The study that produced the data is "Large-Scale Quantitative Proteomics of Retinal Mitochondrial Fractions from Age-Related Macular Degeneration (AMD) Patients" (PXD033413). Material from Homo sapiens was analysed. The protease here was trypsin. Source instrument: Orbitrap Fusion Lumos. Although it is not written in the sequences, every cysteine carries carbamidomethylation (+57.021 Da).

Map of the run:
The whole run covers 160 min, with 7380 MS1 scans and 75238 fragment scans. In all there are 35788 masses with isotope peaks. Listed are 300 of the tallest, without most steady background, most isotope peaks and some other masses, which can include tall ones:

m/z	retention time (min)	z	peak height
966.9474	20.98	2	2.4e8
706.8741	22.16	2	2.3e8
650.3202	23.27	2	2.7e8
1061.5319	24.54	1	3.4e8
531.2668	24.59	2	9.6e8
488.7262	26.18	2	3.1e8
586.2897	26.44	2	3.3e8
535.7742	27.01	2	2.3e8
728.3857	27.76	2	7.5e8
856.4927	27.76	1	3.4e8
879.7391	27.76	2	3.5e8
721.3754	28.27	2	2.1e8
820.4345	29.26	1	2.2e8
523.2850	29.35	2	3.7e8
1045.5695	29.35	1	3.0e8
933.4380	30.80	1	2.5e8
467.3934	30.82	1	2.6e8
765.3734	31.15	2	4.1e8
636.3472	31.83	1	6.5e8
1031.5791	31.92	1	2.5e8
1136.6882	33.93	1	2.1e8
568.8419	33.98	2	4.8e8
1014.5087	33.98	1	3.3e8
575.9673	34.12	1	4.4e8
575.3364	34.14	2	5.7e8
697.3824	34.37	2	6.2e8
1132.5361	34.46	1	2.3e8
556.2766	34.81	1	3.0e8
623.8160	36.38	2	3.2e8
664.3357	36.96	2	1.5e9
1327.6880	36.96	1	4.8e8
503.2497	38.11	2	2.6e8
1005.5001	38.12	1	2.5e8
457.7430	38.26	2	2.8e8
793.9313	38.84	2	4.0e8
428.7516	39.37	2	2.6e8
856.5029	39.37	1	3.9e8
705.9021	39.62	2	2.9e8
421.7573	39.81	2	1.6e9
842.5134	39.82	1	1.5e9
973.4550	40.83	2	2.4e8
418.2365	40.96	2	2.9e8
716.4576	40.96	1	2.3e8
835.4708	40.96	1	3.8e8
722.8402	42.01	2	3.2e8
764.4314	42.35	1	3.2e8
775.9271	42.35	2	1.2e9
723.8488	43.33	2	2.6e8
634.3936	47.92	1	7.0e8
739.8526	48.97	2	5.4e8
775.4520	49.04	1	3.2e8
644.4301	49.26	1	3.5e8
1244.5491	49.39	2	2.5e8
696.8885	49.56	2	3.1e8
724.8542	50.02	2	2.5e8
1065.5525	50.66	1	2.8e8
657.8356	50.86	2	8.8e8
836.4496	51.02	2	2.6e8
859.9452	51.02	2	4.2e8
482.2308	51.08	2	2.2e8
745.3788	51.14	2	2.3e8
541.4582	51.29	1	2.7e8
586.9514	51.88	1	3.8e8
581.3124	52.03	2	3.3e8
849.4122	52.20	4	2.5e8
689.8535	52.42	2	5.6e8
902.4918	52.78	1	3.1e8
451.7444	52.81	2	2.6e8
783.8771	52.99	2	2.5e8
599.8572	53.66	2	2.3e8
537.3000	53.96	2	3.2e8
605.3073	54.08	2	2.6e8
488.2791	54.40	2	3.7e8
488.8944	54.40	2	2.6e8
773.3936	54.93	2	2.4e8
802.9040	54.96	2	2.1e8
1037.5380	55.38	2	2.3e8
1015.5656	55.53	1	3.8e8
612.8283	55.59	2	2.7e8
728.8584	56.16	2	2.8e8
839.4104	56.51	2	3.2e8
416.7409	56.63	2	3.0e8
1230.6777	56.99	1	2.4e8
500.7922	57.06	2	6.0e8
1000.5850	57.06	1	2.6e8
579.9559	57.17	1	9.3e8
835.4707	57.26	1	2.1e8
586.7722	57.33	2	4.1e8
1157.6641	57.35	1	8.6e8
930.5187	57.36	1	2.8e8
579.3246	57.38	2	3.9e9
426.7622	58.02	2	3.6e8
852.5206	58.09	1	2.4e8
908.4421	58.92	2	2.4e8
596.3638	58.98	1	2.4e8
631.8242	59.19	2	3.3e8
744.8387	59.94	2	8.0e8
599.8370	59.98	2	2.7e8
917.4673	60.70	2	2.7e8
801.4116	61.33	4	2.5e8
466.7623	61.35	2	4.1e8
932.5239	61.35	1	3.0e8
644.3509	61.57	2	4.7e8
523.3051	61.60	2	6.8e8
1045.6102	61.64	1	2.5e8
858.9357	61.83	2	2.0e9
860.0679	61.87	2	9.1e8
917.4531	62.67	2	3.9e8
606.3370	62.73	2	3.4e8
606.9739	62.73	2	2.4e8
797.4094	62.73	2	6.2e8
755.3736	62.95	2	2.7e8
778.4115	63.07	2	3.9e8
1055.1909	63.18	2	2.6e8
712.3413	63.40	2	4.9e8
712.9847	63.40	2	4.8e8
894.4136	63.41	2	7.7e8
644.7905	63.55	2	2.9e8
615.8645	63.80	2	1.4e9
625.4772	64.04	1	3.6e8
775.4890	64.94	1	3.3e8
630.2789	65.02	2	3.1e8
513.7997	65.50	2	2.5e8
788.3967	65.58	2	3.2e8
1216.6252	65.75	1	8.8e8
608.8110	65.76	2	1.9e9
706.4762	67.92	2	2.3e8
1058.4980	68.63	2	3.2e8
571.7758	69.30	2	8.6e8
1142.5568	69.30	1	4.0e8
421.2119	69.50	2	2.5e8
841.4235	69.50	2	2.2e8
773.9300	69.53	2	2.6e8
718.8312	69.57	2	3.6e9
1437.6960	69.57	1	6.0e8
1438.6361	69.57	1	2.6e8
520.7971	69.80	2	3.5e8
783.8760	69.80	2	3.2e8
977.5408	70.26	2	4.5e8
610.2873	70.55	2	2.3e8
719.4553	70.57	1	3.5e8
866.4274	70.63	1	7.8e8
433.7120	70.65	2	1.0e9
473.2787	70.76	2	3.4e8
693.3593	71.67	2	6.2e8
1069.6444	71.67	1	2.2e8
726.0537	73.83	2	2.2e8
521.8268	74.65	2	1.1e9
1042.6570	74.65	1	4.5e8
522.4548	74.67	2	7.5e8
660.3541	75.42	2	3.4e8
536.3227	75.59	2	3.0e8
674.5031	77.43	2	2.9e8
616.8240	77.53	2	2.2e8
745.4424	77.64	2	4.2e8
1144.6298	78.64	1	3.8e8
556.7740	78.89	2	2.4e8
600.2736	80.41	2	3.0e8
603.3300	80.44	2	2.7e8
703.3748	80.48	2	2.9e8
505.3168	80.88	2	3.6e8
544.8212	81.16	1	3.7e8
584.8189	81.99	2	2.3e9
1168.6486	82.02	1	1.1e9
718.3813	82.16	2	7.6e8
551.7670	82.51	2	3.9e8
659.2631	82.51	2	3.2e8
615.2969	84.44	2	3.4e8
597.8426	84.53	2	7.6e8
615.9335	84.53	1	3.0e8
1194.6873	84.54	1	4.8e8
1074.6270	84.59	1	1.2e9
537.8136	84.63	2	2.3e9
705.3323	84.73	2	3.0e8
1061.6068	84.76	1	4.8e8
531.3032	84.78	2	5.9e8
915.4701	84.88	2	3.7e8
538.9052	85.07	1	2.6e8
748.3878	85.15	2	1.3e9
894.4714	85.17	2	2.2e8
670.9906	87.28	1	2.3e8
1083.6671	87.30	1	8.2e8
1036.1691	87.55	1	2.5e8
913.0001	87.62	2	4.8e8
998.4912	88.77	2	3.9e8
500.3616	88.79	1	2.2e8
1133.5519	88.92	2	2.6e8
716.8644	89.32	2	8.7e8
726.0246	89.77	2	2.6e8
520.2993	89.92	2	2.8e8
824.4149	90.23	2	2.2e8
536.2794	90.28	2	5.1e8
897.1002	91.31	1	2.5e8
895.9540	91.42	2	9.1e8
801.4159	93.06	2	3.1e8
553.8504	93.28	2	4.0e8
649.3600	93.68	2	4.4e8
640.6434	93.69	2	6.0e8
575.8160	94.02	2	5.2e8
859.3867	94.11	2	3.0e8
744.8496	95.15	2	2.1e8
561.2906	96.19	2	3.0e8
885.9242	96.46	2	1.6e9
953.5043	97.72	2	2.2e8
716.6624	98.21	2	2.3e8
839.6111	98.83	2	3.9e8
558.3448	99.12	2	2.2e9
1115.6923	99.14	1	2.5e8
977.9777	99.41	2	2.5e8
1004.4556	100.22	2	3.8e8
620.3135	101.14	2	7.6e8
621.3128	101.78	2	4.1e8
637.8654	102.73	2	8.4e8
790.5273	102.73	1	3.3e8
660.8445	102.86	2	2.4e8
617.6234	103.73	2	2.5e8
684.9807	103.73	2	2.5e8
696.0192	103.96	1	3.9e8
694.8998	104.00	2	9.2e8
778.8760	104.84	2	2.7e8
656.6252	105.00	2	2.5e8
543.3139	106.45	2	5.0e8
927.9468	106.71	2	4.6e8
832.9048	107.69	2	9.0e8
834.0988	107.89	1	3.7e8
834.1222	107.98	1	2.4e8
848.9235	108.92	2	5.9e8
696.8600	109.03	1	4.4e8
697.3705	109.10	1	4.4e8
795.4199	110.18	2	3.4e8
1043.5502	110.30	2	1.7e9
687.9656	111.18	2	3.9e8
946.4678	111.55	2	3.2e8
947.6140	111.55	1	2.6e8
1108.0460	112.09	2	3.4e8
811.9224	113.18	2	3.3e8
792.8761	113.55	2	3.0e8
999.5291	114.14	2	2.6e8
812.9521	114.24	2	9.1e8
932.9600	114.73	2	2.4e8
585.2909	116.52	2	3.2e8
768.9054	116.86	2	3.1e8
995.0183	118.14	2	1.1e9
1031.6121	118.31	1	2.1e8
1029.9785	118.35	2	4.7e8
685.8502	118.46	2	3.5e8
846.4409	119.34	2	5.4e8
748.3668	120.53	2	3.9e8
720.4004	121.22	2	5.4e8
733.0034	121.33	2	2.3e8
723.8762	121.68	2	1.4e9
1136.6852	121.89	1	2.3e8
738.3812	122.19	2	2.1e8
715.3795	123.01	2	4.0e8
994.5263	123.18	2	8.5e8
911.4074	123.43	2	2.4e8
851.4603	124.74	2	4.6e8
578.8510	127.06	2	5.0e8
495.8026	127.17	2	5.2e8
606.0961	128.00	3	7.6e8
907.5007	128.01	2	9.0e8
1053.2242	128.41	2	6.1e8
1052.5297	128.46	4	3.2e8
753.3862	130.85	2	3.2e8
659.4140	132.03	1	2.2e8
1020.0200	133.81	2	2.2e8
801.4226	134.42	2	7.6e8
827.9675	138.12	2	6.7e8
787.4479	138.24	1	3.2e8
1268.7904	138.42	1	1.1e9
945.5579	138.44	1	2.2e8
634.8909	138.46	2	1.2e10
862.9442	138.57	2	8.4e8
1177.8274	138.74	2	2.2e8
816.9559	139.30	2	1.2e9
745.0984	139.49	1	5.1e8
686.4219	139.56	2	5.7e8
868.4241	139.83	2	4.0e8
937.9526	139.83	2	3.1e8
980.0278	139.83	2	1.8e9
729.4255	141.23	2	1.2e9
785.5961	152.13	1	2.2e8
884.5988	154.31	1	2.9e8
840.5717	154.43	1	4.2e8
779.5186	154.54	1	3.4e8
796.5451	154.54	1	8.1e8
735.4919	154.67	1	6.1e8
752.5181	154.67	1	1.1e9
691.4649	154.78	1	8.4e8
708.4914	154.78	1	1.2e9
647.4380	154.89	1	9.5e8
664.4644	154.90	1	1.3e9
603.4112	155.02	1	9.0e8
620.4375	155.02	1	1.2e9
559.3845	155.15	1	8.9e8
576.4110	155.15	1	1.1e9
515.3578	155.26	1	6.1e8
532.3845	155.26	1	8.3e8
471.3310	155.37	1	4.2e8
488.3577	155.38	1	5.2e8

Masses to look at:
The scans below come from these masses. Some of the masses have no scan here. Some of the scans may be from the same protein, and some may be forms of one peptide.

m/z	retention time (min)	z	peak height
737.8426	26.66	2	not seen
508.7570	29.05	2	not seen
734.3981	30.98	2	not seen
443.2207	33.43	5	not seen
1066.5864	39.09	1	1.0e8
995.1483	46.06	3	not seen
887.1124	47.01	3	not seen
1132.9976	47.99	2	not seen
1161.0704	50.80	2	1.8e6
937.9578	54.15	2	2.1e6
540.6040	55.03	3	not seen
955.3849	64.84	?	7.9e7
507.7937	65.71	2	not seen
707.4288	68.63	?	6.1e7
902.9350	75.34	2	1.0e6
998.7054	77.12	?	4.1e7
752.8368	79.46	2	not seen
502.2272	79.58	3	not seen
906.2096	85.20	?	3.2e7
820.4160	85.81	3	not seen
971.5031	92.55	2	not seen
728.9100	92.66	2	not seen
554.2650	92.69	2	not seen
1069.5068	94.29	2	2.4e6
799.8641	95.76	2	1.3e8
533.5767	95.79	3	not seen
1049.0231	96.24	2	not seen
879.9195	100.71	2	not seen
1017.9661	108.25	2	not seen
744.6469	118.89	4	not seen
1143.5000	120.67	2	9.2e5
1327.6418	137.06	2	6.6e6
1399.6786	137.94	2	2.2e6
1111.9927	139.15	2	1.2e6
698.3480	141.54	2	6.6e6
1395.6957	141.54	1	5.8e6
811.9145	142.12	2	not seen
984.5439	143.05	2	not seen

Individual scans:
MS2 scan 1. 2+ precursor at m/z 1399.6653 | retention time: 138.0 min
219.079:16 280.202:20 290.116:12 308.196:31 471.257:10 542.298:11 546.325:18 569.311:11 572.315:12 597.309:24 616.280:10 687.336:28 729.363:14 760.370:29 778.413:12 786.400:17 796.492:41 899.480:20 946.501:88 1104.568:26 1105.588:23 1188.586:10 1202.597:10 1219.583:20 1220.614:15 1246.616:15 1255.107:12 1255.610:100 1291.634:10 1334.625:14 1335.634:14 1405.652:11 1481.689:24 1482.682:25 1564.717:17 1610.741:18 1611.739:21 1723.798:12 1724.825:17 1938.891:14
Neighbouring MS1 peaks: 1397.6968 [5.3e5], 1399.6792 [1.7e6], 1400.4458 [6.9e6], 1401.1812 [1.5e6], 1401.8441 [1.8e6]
Suggested sequence: AM[Oxidation]APPIYTDVLEFDDGTPATMSQIAK, firm, 99%
From: Cytochrome c1, heme protein, mitochondrial (CYC1, P08574)
Fragment ions:
946.501  y9
308.196  int. PPI
760.370  b7
687.336  int. PPIYTD
1104.568  y11
1482.682  y14 M+1
1481.689  y14
597.309  b6
1611.739  y15 M+1
1219.583  y12
546.325  y5
1610.741  y15
219.079  b2
1246.616  y23-NH3^2
1335.634  y13 M+1
1334.625  y13
1723.798  y16
778.413  y7
290.116  b3
1255.107  y23^2
569.311  a6
471.257  int. PPIY
1188.586  b11

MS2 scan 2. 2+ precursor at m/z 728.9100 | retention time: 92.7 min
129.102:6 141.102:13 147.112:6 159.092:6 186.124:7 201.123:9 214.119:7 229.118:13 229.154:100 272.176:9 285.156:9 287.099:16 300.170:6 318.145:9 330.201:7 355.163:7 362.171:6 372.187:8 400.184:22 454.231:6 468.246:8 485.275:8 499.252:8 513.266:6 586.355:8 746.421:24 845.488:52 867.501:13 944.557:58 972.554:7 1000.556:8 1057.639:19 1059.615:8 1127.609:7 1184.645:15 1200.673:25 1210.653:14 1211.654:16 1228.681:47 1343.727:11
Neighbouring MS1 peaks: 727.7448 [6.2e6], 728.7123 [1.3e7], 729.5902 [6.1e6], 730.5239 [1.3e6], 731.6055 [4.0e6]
Suggested sequence: IDGNLVVRPYTPI, firm, 99%
From: NADH-cytochrome b5 reductase 3 (CYB5R3, P00387)
Fragment ions:
229.154  y2
944.557  y8
845.488  y7
1228.681  b11
1200.673  a11
746.421  y6
400.184  b4
1057.639  y9
1211.654  b11-NH3
287.099  int. DGN
1210.653  b11-H2O
867.501  b8
229.118  b2
1343.727  y12
201.123  a2
285.156  int. GNL
372.187  a4
1127.609  b10
330.201  y3
362.171  int. PYT
513.266  b5

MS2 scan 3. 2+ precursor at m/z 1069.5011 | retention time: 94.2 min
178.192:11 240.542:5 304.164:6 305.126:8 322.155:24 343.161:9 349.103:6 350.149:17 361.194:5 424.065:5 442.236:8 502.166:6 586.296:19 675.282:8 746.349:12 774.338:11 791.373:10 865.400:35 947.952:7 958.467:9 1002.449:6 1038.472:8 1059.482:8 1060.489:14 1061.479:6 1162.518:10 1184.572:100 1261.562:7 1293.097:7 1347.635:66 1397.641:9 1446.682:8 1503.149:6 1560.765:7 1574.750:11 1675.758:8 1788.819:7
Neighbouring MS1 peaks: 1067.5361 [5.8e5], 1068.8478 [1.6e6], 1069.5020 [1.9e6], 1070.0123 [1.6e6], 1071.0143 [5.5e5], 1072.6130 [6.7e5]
Suggested sequence: WYLDNVYPEMQISGSHAK, firm, 99%
From: Polypeptide N-acetylgalactosaminyltransferase 11 (GALNT11, Q8NCW6)
Fragment ions:
1184.572  y11
1347.635  y12
322.155  a2
586.296  y6
350.149  b2
1060.489  parent-H2O^2
774.338  b6-NH3
1162.518  b9-H2O
791.373  b6
958.467  y9
343.161  int. LDN
1446.682  y13
1675.758  y15
675.282  b5-NH3
442.236  y4
1560.765  y14

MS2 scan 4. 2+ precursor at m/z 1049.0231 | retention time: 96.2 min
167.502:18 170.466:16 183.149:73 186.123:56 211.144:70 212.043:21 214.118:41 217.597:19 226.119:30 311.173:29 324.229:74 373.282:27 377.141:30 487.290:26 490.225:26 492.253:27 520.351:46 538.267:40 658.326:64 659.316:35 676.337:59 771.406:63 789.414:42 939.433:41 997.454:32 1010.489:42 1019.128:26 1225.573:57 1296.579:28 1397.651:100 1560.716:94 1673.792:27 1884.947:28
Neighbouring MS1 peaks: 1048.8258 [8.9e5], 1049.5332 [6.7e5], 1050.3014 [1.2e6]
Suggested sequence: NVPILYTASQACLQHPDVA, firm, 99%
From: Catenin alpha-1 (CTNNA1, P35221)
Fragment ions:
1397.651  y13
1560.716  y14
324.229  int. PIL
1225.573  y11
186.123  a2
1010.489  y9
214.118  b2
939.433  y8
538.267  y5
311.173  b3
1296.579  y12
1673.792  y15
487.290  int. PILY

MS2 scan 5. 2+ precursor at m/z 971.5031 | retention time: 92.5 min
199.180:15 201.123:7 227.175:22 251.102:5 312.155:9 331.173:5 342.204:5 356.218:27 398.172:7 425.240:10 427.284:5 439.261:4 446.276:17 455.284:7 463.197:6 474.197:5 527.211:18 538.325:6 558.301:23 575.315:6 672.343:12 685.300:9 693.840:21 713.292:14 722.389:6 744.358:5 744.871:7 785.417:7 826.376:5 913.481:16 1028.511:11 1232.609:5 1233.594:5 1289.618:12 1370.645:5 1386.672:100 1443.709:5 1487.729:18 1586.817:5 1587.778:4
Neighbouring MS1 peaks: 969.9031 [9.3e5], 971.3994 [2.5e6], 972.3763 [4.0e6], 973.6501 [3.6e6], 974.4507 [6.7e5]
Suggested sequence: ILEVTPGGFDQINPATNR, firm, 99%
From: DnaJ homolog subfamily C member 13 (DNAJC13, O75165)
Fragment ions:
1386.672  y13
356.218  b3
558.301  y5
227.175  b2
693.840  y13^2
1487.729  y14
913.481  y8
199.180  a2
1289.618  y12
672.343  y6
1028.511  y9
201.123  int. VT
455.284  b4
785.417  y7
538.325  b5-H2O
474.197  int. PGGFD
1232.609  y11
744.358  y14^2
342.204  int. LEV
1586.817  y15

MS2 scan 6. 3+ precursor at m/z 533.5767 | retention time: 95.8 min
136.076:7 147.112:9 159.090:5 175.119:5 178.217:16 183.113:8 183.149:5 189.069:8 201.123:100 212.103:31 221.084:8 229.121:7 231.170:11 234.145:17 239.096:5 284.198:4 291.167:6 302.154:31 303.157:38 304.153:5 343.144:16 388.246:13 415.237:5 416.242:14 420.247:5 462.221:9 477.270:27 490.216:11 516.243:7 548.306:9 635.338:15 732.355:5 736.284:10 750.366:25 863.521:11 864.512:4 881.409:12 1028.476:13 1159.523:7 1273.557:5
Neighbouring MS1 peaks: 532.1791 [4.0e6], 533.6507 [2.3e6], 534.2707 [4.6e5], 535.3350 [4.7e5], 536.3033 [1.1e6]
Suggested sequence: DIPNMFMDSAGSVSK, firm, 99%
From: Erlin-2 (ERLIN2, O94905)
Fragment ions:
201.123  a2
212.103  int. PN
477.270  y5
750.366  y8
234.145  y2
343.144  int. PNM
635.338  y7
1028.476  y10
881.409  y9
490.216  int. PNMF
736.284  int. PNMFMD
548.306  y6
147.112  y1
229.121  b2
1159.523  y11
420.247  y4
732.355  y8-H2O
1273.557  y12

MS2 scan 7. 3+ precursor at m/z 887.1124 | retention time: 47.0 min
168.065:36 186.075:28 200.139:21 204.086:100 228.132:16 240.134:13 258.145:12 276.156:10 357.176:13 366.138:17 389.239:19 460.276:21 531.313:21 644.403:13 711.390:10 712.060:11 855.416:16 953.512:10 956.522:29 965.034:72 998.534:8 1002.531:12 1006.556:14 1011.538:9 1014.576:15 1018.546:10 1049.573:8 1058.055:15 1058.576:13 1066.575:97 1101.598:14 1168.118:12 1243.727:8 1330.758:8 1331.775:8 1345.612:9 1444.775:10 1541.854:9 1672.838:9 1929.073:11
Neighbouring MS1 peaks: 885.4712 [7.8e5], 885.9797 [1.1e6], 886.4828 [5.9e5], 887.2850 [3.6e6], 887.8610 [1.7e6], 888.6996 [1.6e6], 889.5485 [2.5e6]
Suggested sequence: NLEKN[Glycan:HexNAc2Hex2]STKQEILAALEK, good, 90%
From: Prosaposin (PSAP, P07602)
Fragment ions:
204.086  oxonium HexNAc
1066.575  Y1^2
965.034  Y0^2
168.065  oxonium HexNAc-2H2O
186.075  oxonium HexNAc-H2O
460.276  y4
531.313  y5
200.139  a2
389.239  y3
366.138  oxonium HexHexNAc
228.132  b2
1014.576  y9
357.176  b3
644.403  y6
1168.118  Y2^2
258.145  y2-H2O
1929.073  Y0
711.390  Y1^3
276.156  y2
1330.758  y12
1243.727  y11

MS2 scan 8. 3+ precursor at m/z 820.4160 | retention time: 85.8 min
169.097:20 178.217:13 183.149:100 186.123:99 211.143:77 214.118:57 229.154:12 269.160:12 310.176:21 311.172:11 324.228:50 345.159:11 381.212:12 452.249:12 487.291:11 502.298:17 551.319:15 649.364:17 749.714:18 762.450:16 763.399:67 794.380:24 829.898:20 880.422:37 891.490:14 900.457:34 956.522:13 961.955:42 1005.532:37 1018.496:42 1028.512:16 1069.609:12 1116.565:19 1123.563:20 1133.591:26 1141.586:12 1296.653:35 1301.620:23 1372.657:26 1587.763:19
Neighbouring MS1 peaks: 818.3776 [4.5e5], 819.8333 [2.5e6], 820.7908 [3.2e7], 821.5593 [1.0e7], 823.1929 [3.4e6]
Against scan 4, this peptide measures about 362.19 Da heavier. Shared peaks include that scan's b2 and b3. Moved by the same mass: that scan's y5 to 900.457 (y8 here), y8 to 1301.620 (y11 here), y9 to 1372.657 (y12 here), y11 to 1587.763 (y14 here).
Suggested sequence: NVPILYTASQACLQHPDVAAYK, firm, 99%
From: Catenin alpha-1 (CTNNA1, P35221)
Fragment ions:
183.149  int. PI-CO
186.123  a2
211.143  int. PI
763.399  y7
214.118  b2
324.228  int. PIL
1018.496  y18^2
961.955  y17^2
880.422  y16^2
900.457  y8
1372.657  y12
794.380  y14^2
1301.620  y11
310.176  y2
1123.563  y20^2
829.898  y15^2
1587.763  y14
1028.512  y9
551.319  y5
452.249  y4
381.212  y3
1141.586  y10
311.172  b3
487.291  int. PILY
345.159  int. ACL

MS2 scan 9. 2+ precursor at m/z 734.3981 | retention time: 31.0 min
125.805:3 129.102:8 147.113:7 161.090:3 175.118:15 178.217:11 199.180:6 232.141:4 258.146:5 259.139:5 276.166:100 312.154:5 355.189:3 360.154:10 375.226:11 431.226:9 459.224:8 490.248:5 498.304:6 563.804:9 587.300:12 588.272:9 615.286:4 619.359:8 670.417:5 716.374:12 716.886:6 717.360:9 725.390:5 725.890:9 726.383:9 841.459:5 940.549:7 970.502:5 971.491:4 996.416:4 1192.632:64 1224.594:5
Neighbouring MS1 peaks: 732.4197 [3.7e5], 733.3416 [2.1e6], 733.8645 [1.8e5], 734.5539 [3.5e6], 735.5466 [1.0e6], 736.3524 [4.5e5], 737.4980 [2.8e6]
Suggested sequence: LIDREIISHDTR, firm, 99%
From: NADH-cytochrome b5 reductase 3 (CYB5R3, P00387)
Fragment ions:
276.166  y2
1192.632  b10
175.118  y1
563.804  y9^2
725.890  parent-NH3^2
940.549  b8
199.180  a2
498.304  b4
1224.594  y10-NH3
970.502  y8
841.459  y7
259.139  y2-NH3
725.390  parent-H2O^2
615.286  y5

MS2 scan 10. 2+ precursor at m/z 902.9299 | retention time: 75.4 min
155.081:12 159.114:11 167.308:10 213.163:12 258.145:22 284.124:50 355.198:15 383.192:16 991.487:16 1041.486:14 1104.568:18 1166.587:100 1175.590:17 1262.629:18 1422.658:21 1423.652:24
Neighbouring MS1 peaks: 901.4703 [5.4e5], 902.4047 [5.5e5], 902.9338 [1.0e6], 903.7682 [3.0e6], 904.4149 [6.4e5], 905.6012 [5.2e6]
Suggested sequence: PGEVCSALNLCESLQK, firm, 99%
From: Prosaposin (PSAP, P07602)
Fragment ions:
284.124  b3
1423.652  y12 M+1
258.145  y2-NH3
1422.658  y12
1104.568  y9
1262.629  y11
1175.590  y10
383.192  b4
991.487  y8
355.198  a4
1041.486  b10
155.081  b2

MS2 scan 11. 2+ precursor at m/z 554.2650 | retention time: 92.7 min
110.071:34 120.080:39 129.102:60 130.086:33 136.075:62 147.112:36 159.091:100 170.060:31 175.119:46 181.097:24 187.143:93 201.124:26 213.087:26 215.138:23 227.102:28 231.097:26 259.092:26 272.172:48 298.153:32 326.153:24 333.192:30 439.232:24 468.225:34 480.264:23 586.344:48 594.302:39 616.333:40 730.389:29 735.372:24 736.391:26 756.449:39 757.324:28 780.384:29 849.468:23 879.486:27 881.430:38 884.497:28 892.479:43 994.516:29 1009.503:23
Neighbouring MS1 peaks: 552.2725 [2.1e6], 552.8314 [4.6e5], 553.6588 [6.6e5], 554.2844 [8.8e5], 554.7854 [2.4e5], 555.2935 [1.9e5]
Suggested sequence: EPTWNFWK, firm, 99%
From: Glutathione peroxidase 7 (GPX7, Q96SL4)
Fragment ions:
159.091  imm W
129.102  y1-H2O
594.302  y4
120.080  imm F
881.430  y6
147.112  y1
130.086  y1-NH3
333.192  y2
780.384  y5
757.324  b6-H2O
227.102  b2
480.264  y3

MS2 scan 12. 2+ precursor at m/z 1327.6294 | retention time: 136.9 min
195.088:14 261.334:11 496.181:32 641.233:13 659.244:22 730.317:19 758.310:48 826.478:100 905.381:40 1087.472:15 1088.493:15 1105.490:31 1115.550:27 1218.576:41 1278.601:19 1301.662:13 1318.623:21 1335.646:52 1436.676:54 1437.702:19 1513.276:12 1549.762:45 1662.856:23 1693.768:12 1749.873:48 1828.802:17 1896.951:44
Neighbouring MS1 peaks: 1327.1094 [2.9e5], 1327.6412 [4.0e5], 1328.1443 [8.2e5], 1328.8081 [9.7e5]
Suggested sequence: HGGEDYVFSLLTGYCEPPTGVSLR, firm, 99%
From: Cytochrome c1, heme protein, mitochondrial (CYC1, P08574)
Fragment ions:
826.478  y8
1436.676  y13
1335.646  y12
758.310  b7
1749.873  y16
1549.762  y14
1896.951  y17
1218.576  b11
905.381  b8
496.181  b5
1105.490  b10
1115.550  y10
1662.856  y15
659.244  b6
1318.623  parent-H2O^2
730.317  a7
1278.601  y11
1828.802  b16
1087.472  b10-H2O
195.088  b2
641.233  b6-H2O

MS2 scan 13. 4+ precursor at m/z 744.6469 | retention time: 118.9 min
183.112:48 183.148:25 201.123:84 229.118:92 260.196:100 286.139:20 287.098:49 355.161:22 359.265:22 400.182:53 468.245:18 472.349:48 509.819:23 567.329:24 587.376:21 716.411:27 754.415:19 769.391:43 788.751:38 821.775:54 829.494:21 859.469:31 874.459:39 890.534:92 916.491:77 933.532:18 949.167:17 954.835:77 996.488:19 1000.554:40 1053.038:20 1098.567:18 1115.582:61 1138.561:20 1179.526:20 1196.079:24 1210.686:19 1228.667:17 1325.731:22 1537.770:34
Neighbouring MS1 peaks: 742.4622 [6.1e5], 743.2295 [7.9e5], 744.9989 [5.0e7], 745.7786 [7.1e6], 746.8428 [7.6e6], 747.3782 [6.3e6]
Compared with scan 2, this peptide measures about 1518.75 Da heavier. Shared peaks include scan 2's b2, b4 and b11.
Suggested sequence: IDGNLVVRPYTPISSDDDKGFVDLVIK, firm, 99%
From: NADH-cytochrome b5 reductase 3 (CYB5R3, P00387)
Fragment ions:
260.196  y2
229.118  b2
890.534  y8
201.123  a2
954.835  y26^3
916.491  y25^3
821.775  y22^3
400.182  b4
287.098  int. DGN
472.349  y4
769.391  y14^2
874.459  y16^2
788.751  y21^3
1537.770  y14
859.469  y23^3
567.329  y10^2
509.819  y9^2
359.265  y3
1325.731  b12
587.376  y5
286.139  b3
754.415  b14-H2O^2
1228.667  b11

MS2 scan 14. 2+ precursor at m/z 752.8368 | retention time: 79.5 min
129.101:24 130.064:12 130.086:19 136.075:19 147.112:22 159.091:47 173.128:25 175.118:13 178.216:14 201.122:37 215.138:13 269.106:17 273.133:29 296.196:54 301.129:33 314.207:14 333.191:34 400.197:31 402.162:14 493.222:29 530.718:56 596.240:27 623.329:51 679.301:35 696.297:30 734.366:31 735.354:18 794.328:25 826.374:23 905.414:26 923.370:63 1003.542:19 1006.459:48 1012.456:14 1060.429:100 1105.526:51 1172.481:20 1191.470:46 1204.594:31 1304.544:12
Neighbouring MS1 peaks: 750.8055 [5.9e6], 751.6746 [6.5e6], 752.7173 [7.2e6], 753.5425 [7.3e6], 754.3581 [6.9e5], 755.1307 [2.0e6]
Suggested sequence: ISIMHEDWCWK, firm, 99%
From: BOS complex subunit NOMO2 (NOMO2, Q5JPE7) (or a close relative)
Fragment ions:
1060.429  y7
923.370  y6
530.718  y7^2
296.196  b3-H2O
159.091  imm W
1191.470  y8
201.122  b2
679.301  y4
333.191  y2
696.297  y10^2
493.222  y3
596.240  y8^2
173.128  a2
794.328  y5
129.101  y1-H2O
826.374  b7
147.112  y1
1172.481  b9
130.086  y1-NH3
269.106  int. MH
1012.456  b8
314.207  b3
1304.544  y9

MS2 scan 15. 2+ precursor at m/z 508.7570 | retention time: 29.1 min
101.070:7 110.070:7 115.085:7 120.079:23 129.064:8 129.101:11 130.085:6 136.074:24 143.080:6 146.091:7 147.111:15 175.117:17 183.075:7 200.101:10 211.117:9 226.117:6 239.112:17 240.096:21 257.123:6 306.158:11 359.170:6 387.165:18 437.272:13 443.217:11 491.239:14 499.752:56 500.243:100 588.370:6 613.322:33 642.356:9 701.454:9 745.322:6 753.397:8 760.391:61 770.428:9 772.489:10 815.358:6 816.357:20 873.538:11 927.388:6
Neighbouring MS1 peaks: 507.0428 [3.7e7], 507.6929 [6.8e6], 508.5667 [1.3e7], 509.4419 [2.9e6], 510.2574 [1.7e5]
Suggested sequence: QQFLGHMR, firm, 99%
From: Aspartyl/asparaginyl beta-hydroxylase (ASPH, Q12797)
Fragment ions:
500.243  y4
760.391  y6
499.752  parent-H2O^2
613.322  y5
120.079  imm F
240.096  b2-NH3
387.165  b3-NH3
175.117  y1
239.112  b2-H2O
443.217  y3
306.158  y2
101.070  a1
110.070  imm H
257.123  b2
Probable second peptide in the scan: AATALKDVVK, 2+, precursor 508.31. Ions: b2 143.080, y1 147.111, y5 588.370, y6 701.454, y7 772.489, y8 873.538

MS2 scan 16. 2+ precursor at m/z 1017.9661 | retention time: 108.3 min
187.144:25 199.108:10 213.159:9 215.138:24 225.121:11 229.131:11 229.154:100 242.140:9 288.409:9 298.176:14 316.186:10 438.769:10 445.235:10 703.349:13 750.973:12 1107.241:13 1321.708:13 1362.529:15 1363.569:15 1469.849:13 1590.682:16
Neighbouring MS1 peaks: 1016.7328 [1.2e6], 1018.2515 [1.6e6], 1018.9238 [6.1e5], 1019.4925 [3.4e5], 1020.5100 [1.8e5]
Suggested sequence: TLTEPSVDFNHSDDFTPI, tentative, 60%
From: Rapamycin-insensitive companion of mTOR (RICTOR, Q6R327), if the peptide is right
Fragment ions:
229.154  y2
187.144  a2
215.138  b2
298.176  b3-H2O
316.186  b3
199.108  int. TP

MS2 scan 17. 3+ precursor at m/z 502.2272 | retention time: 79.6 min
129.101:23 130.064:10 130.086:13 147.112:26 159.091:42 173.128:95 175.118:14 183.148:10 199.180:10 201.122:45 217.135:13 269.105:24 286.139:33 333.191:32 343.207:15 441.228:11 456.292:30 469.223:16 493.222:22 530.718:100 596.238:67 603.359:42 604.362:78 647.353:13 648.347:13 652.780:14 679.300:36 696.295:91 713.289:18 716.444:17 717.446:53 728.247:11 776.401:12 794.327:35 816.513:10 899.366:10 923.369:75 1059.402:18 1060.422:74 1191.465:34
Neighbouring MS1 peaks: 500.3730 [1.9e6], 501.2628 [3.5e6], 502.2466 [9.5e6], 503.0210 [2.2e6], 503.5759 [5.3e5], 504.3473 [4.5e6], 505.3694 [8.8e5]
Same neutral mass as scan 14, in a different charge state and at about the same time. The peaks in common include scan 14's y4, y5, y6, y7, y7^2, y8, y8^2 and y10^2.
Suggested sequence: ISIMHEDWCWK, firm, 99%
From: BOS complex subunit NOMO2 (NOMO2, Q5JPE7) (or a close relative)
Fragment ions:
530.718  y7^2
173.128  a2
696.295  y10^2
923.369  y6
1060.422  y7
596.238  y8^2
201.122  b2
159.091  imm W
679.300  y4
794.327  y5
1191.465  y8
333.191  y2
147.112  y1
269.105  int. MH
129.101  y1-H2O
493.222  y3
469.223  int. SIMH
652.780  y9^2
130.086  y1-NH3
Probable second peptide in the scan: ADVLFIAPR, 2+, precursor 501.29. Ions: y1 175.118, b3 286.139, y3 343.207, y4 456.292, y5 603.359, y6 716.444

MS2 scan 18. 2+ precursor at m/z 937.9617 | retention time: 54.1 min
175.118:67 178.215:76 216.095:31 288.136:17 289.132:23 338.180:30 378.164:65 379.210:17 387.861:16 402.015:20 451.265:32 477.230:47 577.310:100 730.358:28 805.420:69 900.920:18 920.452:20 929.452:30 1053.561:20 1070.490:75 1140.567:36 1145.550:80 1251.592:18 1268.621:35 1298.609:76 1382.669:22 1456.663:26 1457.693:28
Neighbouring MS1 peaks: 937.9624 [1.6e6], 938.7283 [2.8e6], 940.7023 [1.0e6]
Suggested sequence: VMGATNRPQDLDSAIMR, good, 90%
From: Outer mitochondrial transmembrane helix translocase (ATAD1, Q8NBU5)
Fragment ions:
577.310  y5
1145.550  y10
1298.609  b12
1070.490  b10
805.420  y7
175.118  y1
216.095  int. TN
929.452  parent-NH3^2
730.358  b7
1456.663  b14
289.132  y2-NH3
920.452  y8
288.136  b3

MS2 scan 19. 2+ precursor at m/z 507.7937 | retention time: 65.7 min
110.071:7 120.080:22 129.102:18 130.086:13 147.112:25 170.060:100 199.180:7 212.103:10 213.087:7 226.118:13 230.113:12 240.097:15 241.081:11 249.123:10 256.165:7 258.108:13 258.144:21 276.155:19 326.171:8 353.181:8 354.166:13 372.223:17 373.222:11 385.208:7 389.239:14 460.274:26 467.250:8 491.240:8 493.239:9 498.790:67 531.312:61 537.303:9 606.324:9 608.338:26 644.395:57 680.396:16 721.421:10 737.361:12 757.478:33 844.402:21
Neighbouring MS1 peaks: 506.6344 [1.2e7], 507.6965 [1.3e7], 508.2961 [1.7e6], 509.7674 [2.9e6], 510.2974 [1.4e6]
Suggested sequence: QEILAALEK, firm, 99%
From: Prosaposin (PSAP, P07602)
Fragment ions:
498.790  parent-H2O^2
531.312  y5
644.395  y6
757.478  y7
608.338  b6-H2O
460.274  y4
147.112  y1
258.144  y2-H2O
276.155  y2
129.102  y1-H2O
240.097  b2-H2O
389.239  y3
130.086  y1-NH3
354.166  b3-NH3
258.108  b2
230.113  a2
241.081  b2-NH3
721.421  b7-H2O
537.303  b5-H2O
353.181  b3-H2O
467.250  b4-NH3
256.165  int. LAA
385.208  int. AALE

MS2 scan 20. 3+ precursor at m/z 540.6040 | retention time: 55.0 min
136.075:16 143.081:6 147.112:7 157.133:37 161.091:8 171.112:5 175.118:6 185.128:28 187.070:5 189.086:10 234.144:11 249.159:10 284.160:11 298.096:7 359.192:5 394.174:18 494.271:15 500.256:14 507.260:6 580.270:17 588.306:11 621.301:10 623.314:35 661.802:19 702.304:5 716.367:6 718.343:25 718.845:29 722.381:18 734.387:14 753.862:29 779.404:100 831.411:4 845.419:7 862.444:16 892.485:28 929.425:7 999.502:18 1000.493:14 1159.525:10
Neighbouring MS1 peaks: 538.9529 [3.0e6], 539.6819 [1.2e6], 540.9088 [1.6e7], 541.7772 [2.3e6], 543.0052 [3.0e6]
Suggested sequence: IALYCHQLNICSK, firm, 99%
From: Catenin alpha-1 (CTNNA1, P35221) (or a close relative)
Fragment ions:
157.133  a2
753.862  y12^2
718.845  y11^2 M+1
185.128  b2
718.343  y11^2
661.802  y10^2
999.502  b8
394.174  y3
580.270  y9^2
862.444  y7
136.075  imm Y
734.387  y6
500.256  b8^2
234.144  y2
621.301  b5
1159.525  y9
298.096  int. CH
147.112  y1
845.419  y7-NH3
507.260  y4
716.367  y6-H2O

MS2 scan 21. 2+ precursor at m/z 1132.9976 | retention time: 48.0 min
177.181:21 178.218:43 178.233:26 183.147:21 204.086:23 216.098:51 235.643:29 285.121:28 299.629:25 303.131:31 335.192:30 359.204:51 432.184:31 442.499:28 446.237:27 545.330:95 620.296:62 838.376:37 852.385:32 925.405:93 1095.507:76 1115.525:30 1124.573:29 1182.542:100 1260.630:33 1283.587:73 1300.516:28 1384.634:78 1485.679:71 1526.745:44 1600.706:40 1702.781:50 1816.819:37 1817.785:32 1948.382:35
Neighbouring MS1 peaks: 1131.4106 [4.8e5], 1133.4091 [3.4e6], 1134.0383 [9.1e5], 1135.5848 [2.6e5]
Suggested sequence: SQSFNTDTTTSGISSMSSSPSR, firm, 99%
From: Rapamycin-insensitive companion of mTOR (RICTOR, Q6R327)
Fragment ions:
1182.542  y12
925.405  y9
1384.634  y14
1095.507  y11
1283.587  y13
1485.679  y15
620.296  y6
359.204  y3
216.098  b2
1600.706  y16
838.376  y8
303.131  b3
432.184  b4-H2O
285.121  b3-H2O
446.237  y4

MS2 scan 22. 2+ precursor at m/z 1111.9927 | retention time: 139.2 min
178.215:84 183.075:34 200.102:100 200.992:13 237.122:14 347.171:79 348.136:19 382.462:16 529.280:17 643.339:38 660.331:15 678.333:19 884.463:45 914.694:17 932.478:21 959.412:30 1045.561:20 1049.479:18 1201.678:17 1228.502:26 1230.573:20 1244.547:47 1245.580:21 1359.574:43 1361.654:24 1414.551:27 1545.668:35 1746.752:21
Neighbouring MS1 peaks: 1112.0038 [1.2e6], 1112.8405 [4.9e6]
Suggested sequence: AQFMSLWDGLDTDHSCQVI, good, 90%
From: Outer mitochondrial transmembrane helix translocase (ATAD1, Q8NBU5)
Fragment ions:
200.102  b2
347.171  b3
1244.547  y11
1359.574  y12
1545.668  y13
183.075  b2-NH3
959.412  y8
678.333  b6

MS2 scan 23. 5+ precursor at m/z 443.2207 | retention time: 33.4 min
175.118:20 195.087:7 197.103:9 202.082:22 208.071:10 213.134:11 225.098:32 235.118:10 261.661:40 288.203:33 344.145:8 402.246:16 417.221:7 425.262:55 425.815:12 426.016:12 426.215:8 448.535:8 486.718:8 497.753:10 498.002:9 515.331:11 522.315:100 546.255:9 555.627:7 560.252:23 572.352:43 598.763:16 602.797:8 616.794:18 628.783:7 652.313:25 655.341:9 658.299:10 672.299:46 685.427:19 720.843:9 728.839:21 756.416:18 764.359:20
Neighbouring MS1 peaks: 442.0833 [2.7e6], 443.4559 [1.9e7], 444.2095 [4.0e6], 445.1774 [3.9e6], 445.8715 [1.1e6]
Suggested sequence: SHHGEHERPEFIAYPHLR, firm, 99%
From: Cytochrome c oxidase subunit 6A1, mitochondrial (COX6A1, P12074)
Fragment ions:
522.315  y4
425.262  y3
672.299  b11^2
261.661  y4^2
288.203  y2
225.098  b2
728.839  b12^2
764.359  b13^2
175.118  y1
756.416  y6
598.763  b10^2
425.815  y17^5
426.016  y17^5 M+1
213.134  y3^2
235.118  int. PH
197.103  a2
426.215  y17^5 M+2
448.535  b11^3
344.145  b3-H2O
555.627  y13^3
195.087  int. HG

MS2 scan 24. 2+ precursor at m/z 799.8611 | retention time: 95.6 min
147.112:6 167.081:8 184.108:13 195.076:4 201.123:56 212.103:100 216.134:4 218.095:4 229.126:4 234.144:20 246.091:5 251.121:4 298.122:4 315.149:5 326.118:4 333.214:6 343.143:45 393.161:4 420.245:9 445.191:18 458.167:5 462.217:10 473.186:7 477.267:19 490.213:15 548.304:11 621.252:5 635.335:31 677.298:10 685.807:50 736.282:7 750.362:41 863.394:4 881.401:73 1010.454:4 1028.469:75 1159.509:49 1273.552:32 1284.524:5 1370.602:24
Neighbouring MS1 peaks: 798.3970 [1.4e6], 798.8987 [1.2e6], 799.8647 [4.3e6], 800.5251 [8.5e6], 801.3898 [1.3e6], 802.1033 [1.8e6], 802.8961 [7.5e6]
The same neutral mass as scan 6, in a different charge state and at about the same time. Recurring here: that scan's y5, y6, y7, y8, y9, y10, y11 and y12.
Suggested sequence: DIPNMFMDSAGSVSK, firm, 99%
From: Erlin-2 (ERLIN2, O94905)
Fragment ions:
212.103  int. PN
1028.469  y10
881.401  y9
201.123  a2
685.807  y13^2
1159.509  y11
343.143  int. PNM
750.362  y8
1273.552  y12
635.335  y7
1370.602  y13
234.144  y2
477.267  y5
490.213  int. PNMF
184.108  int. PN-CO
548.304  y6
677.298  y13-NH3^2
420.245  y4
736.282  int. PNMFMD
333.214  y3
147.112  y1
621.252  int. PNMFM
246.091  int. NM
863.394  y9-H2O
218.095  int. NM-CO
1010.454  y10-H2O
393.161  int. NMF
216.134  y2-H2O

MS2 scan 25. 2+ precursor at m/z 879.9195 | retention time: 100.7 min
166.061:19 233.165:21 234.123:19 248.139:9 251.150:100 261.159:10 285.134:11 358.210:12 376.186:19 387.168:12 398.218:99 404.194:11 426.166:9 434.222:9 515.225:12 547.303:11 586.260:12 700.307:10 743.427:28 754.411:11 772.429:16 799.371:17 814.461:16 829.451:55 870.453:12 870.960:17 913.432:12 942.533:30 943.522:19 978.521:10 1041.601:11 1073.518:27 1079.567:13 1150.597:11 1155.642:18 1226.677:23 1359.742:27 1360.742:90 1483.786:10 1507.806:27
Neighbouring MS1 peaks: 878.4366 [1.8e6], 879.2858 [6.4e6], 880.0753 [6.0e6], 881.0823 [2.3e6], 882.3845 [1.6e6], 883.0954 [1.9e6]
Suggested sequence: LFDYFPKPYPNSEAA, tentative, 55%
From: Cytochrome c1, heme protein, mitochondrial (CYC1, P08574), if the peptide is right
Fragment ions:
1073.518  y10
233.165  a2
376.186  b3
261.159  b2

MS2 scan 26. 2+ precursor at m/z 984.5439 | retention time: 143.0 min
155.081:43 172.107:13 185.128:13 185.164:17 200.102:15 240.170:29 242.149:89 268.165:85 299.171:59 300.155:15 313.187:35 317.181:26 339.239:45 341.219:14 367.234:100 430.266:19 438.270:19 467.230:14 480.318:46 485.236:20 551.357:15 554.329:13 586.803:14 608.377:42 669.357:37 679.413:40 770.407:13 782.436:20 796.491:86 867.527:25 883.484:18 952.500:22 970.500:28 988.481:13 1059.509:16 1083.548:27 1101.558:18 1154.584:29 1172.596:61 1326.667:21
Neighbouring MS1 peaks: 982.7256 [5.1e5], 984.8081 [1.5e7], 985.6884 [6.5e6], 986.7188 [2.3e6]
Suggested sequence: LALQQDLTSMAPGLVIQAV, firm, 99%
From: Erlin-2 (ERLIN2, O94905)
Fragment ions:
367.234  int. PGLV
796.491  y8
268.165  int. PGL
1172.596  b11
299.171  y3-H2O
480.318  int. PGLVI
608.377  int. PGLVIQ
669.357  b6
313.187  int. ALQ
1154.584  b11-H2O
1083.548  b10-H2O
317.181  y3
867.527  y9
952.500  b9-H2O
1326.667  b13
485.236  int. LQQD
782.436  b7
430.266  y4
883.484  b8
1101.558  b10
300.155  y3-NH3
341.219  int. VIQ
185.128  b2
554.329  b5

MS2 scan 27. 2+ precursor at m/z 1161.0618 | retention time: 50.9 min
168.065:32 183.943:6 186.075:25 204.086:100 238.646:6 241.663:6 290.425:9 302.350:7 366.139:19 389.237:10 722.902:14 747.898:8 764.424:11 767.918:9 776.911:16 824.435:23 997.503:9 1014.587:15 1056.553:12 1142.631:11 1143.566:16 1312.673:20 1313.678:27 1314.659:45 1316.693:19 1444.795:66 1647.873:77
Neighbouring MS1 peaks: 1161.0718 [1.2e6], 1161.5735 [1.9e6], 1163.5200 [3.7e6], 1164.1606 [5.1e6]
Suggested sequence: no peptide assigned

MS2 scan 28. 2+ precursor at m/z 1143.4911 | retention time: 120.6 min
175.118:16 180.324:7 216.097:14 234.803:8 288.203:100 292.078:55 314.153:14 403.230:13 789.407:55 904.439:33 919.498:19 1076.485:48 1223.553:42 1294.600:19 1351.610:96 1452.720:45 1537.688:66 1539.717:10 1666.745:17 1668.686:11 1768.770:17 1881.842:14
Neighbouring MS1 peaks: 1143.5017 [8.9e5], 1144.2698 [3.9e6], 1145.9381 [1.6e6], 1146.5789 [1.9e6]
Suggested sequence: MCINTEWGAFGDDGSLEDIR, firm, 99%
From: Hexokinase-1 (HK1, P19367)
Fragment ions:
288.203  y2
1351.610  y13
1537.688  y14
789.407  y7
292.078  b2
1076.485  y10
1223.553  y11
904.439  y8
1294.600  y12
1666.745  y15
175.118  y1
1881.842  y17
216.097  int. NT
403.230  y3

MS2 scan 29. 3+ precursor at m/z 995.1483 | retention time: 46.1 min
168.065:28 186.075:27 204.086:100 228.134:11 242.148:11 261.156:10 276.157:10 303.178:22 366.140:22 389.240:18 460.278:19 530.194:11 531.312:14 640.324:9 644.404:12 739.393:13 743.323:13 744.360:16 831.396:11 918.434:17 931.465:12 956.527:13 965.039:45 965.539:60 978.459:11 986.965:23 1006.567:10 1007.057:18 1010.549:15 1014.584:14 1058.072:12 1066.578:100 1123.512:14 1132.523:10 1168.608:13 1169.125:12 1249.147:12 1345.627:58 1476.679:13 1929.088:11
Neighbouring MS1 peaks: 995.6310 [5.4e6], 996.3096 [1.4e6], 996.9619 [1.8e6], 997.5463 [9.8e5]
Suggested sequence: NLEKN[Glycan:HexNAc2Hex4]STKQEILAALEK, good, 90%
From: Prosaposin (PSAP, P07602)
Fragment ions:
1066.578  Y1^2
204.086  oxonium HexNAc
965.539  Y0^2 M+1
965.039  Y0^2
168.065  oxonium HexNAc-2H2O
186.075  oxonium HexNAc-H2O
366.140  oxonium HexHexNAc
460.278  y4
389.240  y3
1014.584  y9
531.312  y5
644.404  y6
1249.147  Y3^2
228.134  b2
1929.088  Y0
276.157  y2

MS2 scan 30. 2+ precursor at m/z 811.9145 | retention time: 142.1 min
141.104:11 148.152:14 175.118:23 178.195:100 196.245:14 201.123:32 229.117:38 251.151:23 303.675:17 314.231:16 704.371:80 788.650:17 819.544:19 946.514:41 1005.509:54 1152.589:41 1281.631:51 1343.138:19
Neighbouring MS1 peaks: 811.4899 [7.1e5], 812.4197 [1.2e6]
Suggested sequence: DLIEFGMIPEFVGR, good, 90%
From: ATP-dependent clpX-like chaperone, mitochondrial (CLPX, O76031)
Fragment ions:
704.371  y6
1005.509  y9
1281.631  y11
1152.589  y10
229.117  b2
201.123  a2
175.118  y1

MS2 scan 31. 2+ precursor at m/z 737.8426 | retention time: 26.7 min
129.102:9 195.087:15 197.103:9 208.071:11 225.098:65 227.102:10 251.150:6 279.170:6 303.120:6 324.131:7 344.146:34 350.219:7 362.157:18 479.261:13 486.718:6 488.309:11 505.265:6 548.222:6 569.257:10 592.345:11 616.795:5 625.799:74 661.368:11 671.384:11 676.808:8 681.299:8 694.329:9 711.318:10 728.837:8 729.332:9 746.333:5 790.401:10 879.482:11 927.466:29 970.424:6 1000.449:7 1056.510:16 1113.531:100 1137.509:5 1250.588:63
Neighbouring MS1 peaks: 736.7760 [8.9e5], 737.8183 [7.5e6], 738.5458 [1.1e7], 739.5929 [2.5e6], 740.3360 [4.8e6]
Suggested sequence: SHHGEHERPEFI, firm, 99%
From: Cytochrome c oxidase subunit 6A1, mitochondrial (COX6A1, P12074)
Fragment ions:
1113.531  y9
625.799  y10^2
225.098  b2
1250.588  y10
344.146  b3-H2O
927.466  y7
362.157  b3
1056.510  y8
195.087  int. HG
661.368  y5
790.401  y6
227.102  int. PE
729.332  parent-NH3^2
197.103  a2
694.329  y11^2
728.837  parent-H2O^2
324.131  int. HGE
279.170  y2
505.265  y4
548.222  b5
970.424  b8
616.795  y10-H2O^2

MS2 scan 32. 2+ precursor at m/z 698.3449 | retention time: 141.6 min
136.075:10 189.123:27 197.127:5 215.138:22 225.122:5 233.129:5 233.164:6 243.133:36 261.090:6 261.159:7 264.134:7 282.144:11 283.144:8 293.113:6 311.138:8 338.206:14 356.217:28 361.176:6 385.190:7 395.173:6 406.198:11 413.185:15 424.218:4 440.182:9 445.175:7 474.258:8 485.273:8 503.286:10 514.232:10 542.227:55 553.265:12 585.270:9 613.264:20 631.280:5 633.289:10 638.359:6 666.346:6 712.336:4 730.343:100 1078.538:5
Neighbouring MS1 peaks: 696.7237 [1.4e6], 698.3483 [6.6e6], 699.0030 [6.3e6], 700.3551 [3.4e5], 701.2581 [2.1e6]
Suggested sequence: ELLFYPPSMEAV, firm, 99%
From: BOS complex subunit NOMO2 (NOMO2, Q5JPE7) (or a close relative)
Fragment ions:
730.343  y7
542.227  int. PPSME
243.133  b2
356.217  b3
189.123  y2
215.138  a2
613.264  int. PPSMEA
413.185  int. PPSM
338.206  b3-H2O
282.144  int. PPS
633.289  y6
503.286  b4
136.075  imm Y
283.144  int. FY-CO
485.273  b4-H2O
311.138  int. FY
261.159  int. LF
264.134  int. PPS-H2O
445.175  int. PSME
233.164  int. LF-CO
261.090  int. ME
666.346  b5
225.122  b2-H2O
712.336  y7-H2O

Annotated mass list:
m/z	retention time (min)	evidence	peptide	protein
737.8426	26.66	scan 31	SHHGEHERPEFI	COX6A1
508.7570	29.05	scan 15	QQFLGHMR	ASPH
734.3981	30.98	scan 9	LIDREIISHDTR	CYB5R3
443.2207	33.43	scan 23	SHHGEHERPEFIAYPHLR	COX6A1
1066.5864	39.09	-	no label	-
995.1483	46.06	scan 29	NLEKN[Glycan:HexNAc2Hex4]STKQEILAALEK	PSAP
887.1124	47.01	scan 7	NLEKN[Glycan:HexNAc2Hex2]STKQEILAALEK	PSAP
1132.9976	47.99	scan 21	SQSFNTDTTTSGISSMSSSPSR	RICTOR
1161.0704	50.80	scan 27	no label	-
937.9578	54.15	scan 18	VMGATNRPQDLDSAIMR	ATAD1
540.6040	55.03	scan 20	IALYCHQLNICSK	CTNNA1 (or a close relative)
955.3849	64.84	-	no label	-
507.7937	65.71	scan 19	QEILAALEK	PSAP
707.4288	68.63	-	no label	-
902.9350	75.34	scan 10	PGEVCSALNLCESLQK	PSAP
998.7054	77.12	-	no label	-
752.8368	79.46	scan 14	ISIMHEDWCWK	NOMO2 (or a close relative)
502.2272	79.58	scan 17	ISIMHEDWCWK	NOMO2 (or a close relative)
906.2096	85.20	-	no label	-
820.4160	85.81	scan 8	NVPILYTASQACLQHPDVAAYK	CTNNA1
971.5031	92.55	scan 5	ILEVTPGGFDQINPATNR	DNAJC13
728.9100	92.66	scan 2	IDGNLVVRPYTPI	CYB5R3
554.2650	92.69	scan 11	EPTWNFWK	GPX7
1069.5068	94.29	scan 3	WYLDNVYPEMQISGSHAK	GALNT11
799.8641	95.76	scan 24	DIPNMFMDSAGSVSK	ERLIN2
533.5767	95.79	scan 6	DIPNMFMDSAGSVSK	ERLIN2
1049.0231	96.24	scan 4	NVPILYTASQACLQHPDVA	CTNNA1
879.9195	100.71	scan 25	LFDYFPKPYPNSEAA (uncertain)	CYC1, if the peptide is right
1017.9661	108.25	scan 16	TLTEPSVDFNHSDDFTPI (uncertain)	RICTOR, if the peptide is right
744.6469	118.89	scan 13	IDGNLVVRPYTPISSDDDKGFVDLVIK	CYB5R3
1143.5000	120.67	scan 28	MCINTEWGAFGDDGSLEDIR	HK1
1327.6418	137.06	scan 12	HGGEDYVFSLLTGYCEPPTGVSLR	CYC1
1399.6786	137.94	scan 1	AM[Oxidation]APPIYTDVLEFDDGTPATMSQIAK	CYC1
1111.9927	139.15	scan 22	AQFMSLWDGLDTDHSCQVI	ATAD1
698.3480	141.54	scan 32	ELLFYPPSMEAV	NOMO2 (or a close relative)
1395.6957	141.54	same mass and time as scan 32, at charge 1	ELLFYPPSMEAV	NOMO2 (or a close relative)
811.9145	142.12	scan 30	DLIEFGMIPEFVGR	CLPX
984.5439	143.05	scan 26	LALQQDLTSMAPGLVIQAV	ERLIN2

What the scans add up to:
- Scans 1 and 12: 2 peptides of Cytochrome c1, heme protein, mitochondrial (CYC1, P08574). These scans cover residues 205-228 and 243-268 of its 325 residues. Scan 25 may belong here too.
- Scans 2, 9 and 13: 3 peptides of NADH-cytochrome b5 reductase 3 (CYB5R3, P00387). These scans cover residues 47-58 and 85-111 of its 301 residues.
- Scans 4, 8 and 20: 3 peptides of Catenin alpha-1 (CTNNA1, P35221). These scans cover residues 217-238 and 783-795 of its 906 residues. 1 of the peptides could also come from a close relative.
- Scans 6, 24 and 26: 2 peptides of Erlin-2 (ERLIN2, O94905). These scans cover residues 150-168 and 300-314 of its 339 residues.
- Scans 7, 10, 19 and 29: 3 peptides of Prosaposin (PSAP, P07602). These scans cover residues 128-143 and 422-438 of its 524 residues.
- Scans 14, 17 and 32: 2 peptides of BOS complex subunit NOMO2 (NOMO2, Q5JPE7). These scans cover residues 557-567 and 771-782 of its 1267 residues. Each could also come from a close relative.
- Scans 18 and 22: 2 peptides of Outer mitochondrial transmembrane helix translocase (ATAD1, Q8NBU5). These scans cover residues 214-249 of its 361 residues.
- Scans 23 and 31: 2 peptides of Cytochrome c oxidase subunit 6A1, mitochondrial (COX6A1, P12074). These scans cover residues 61-78 of its 109 residues.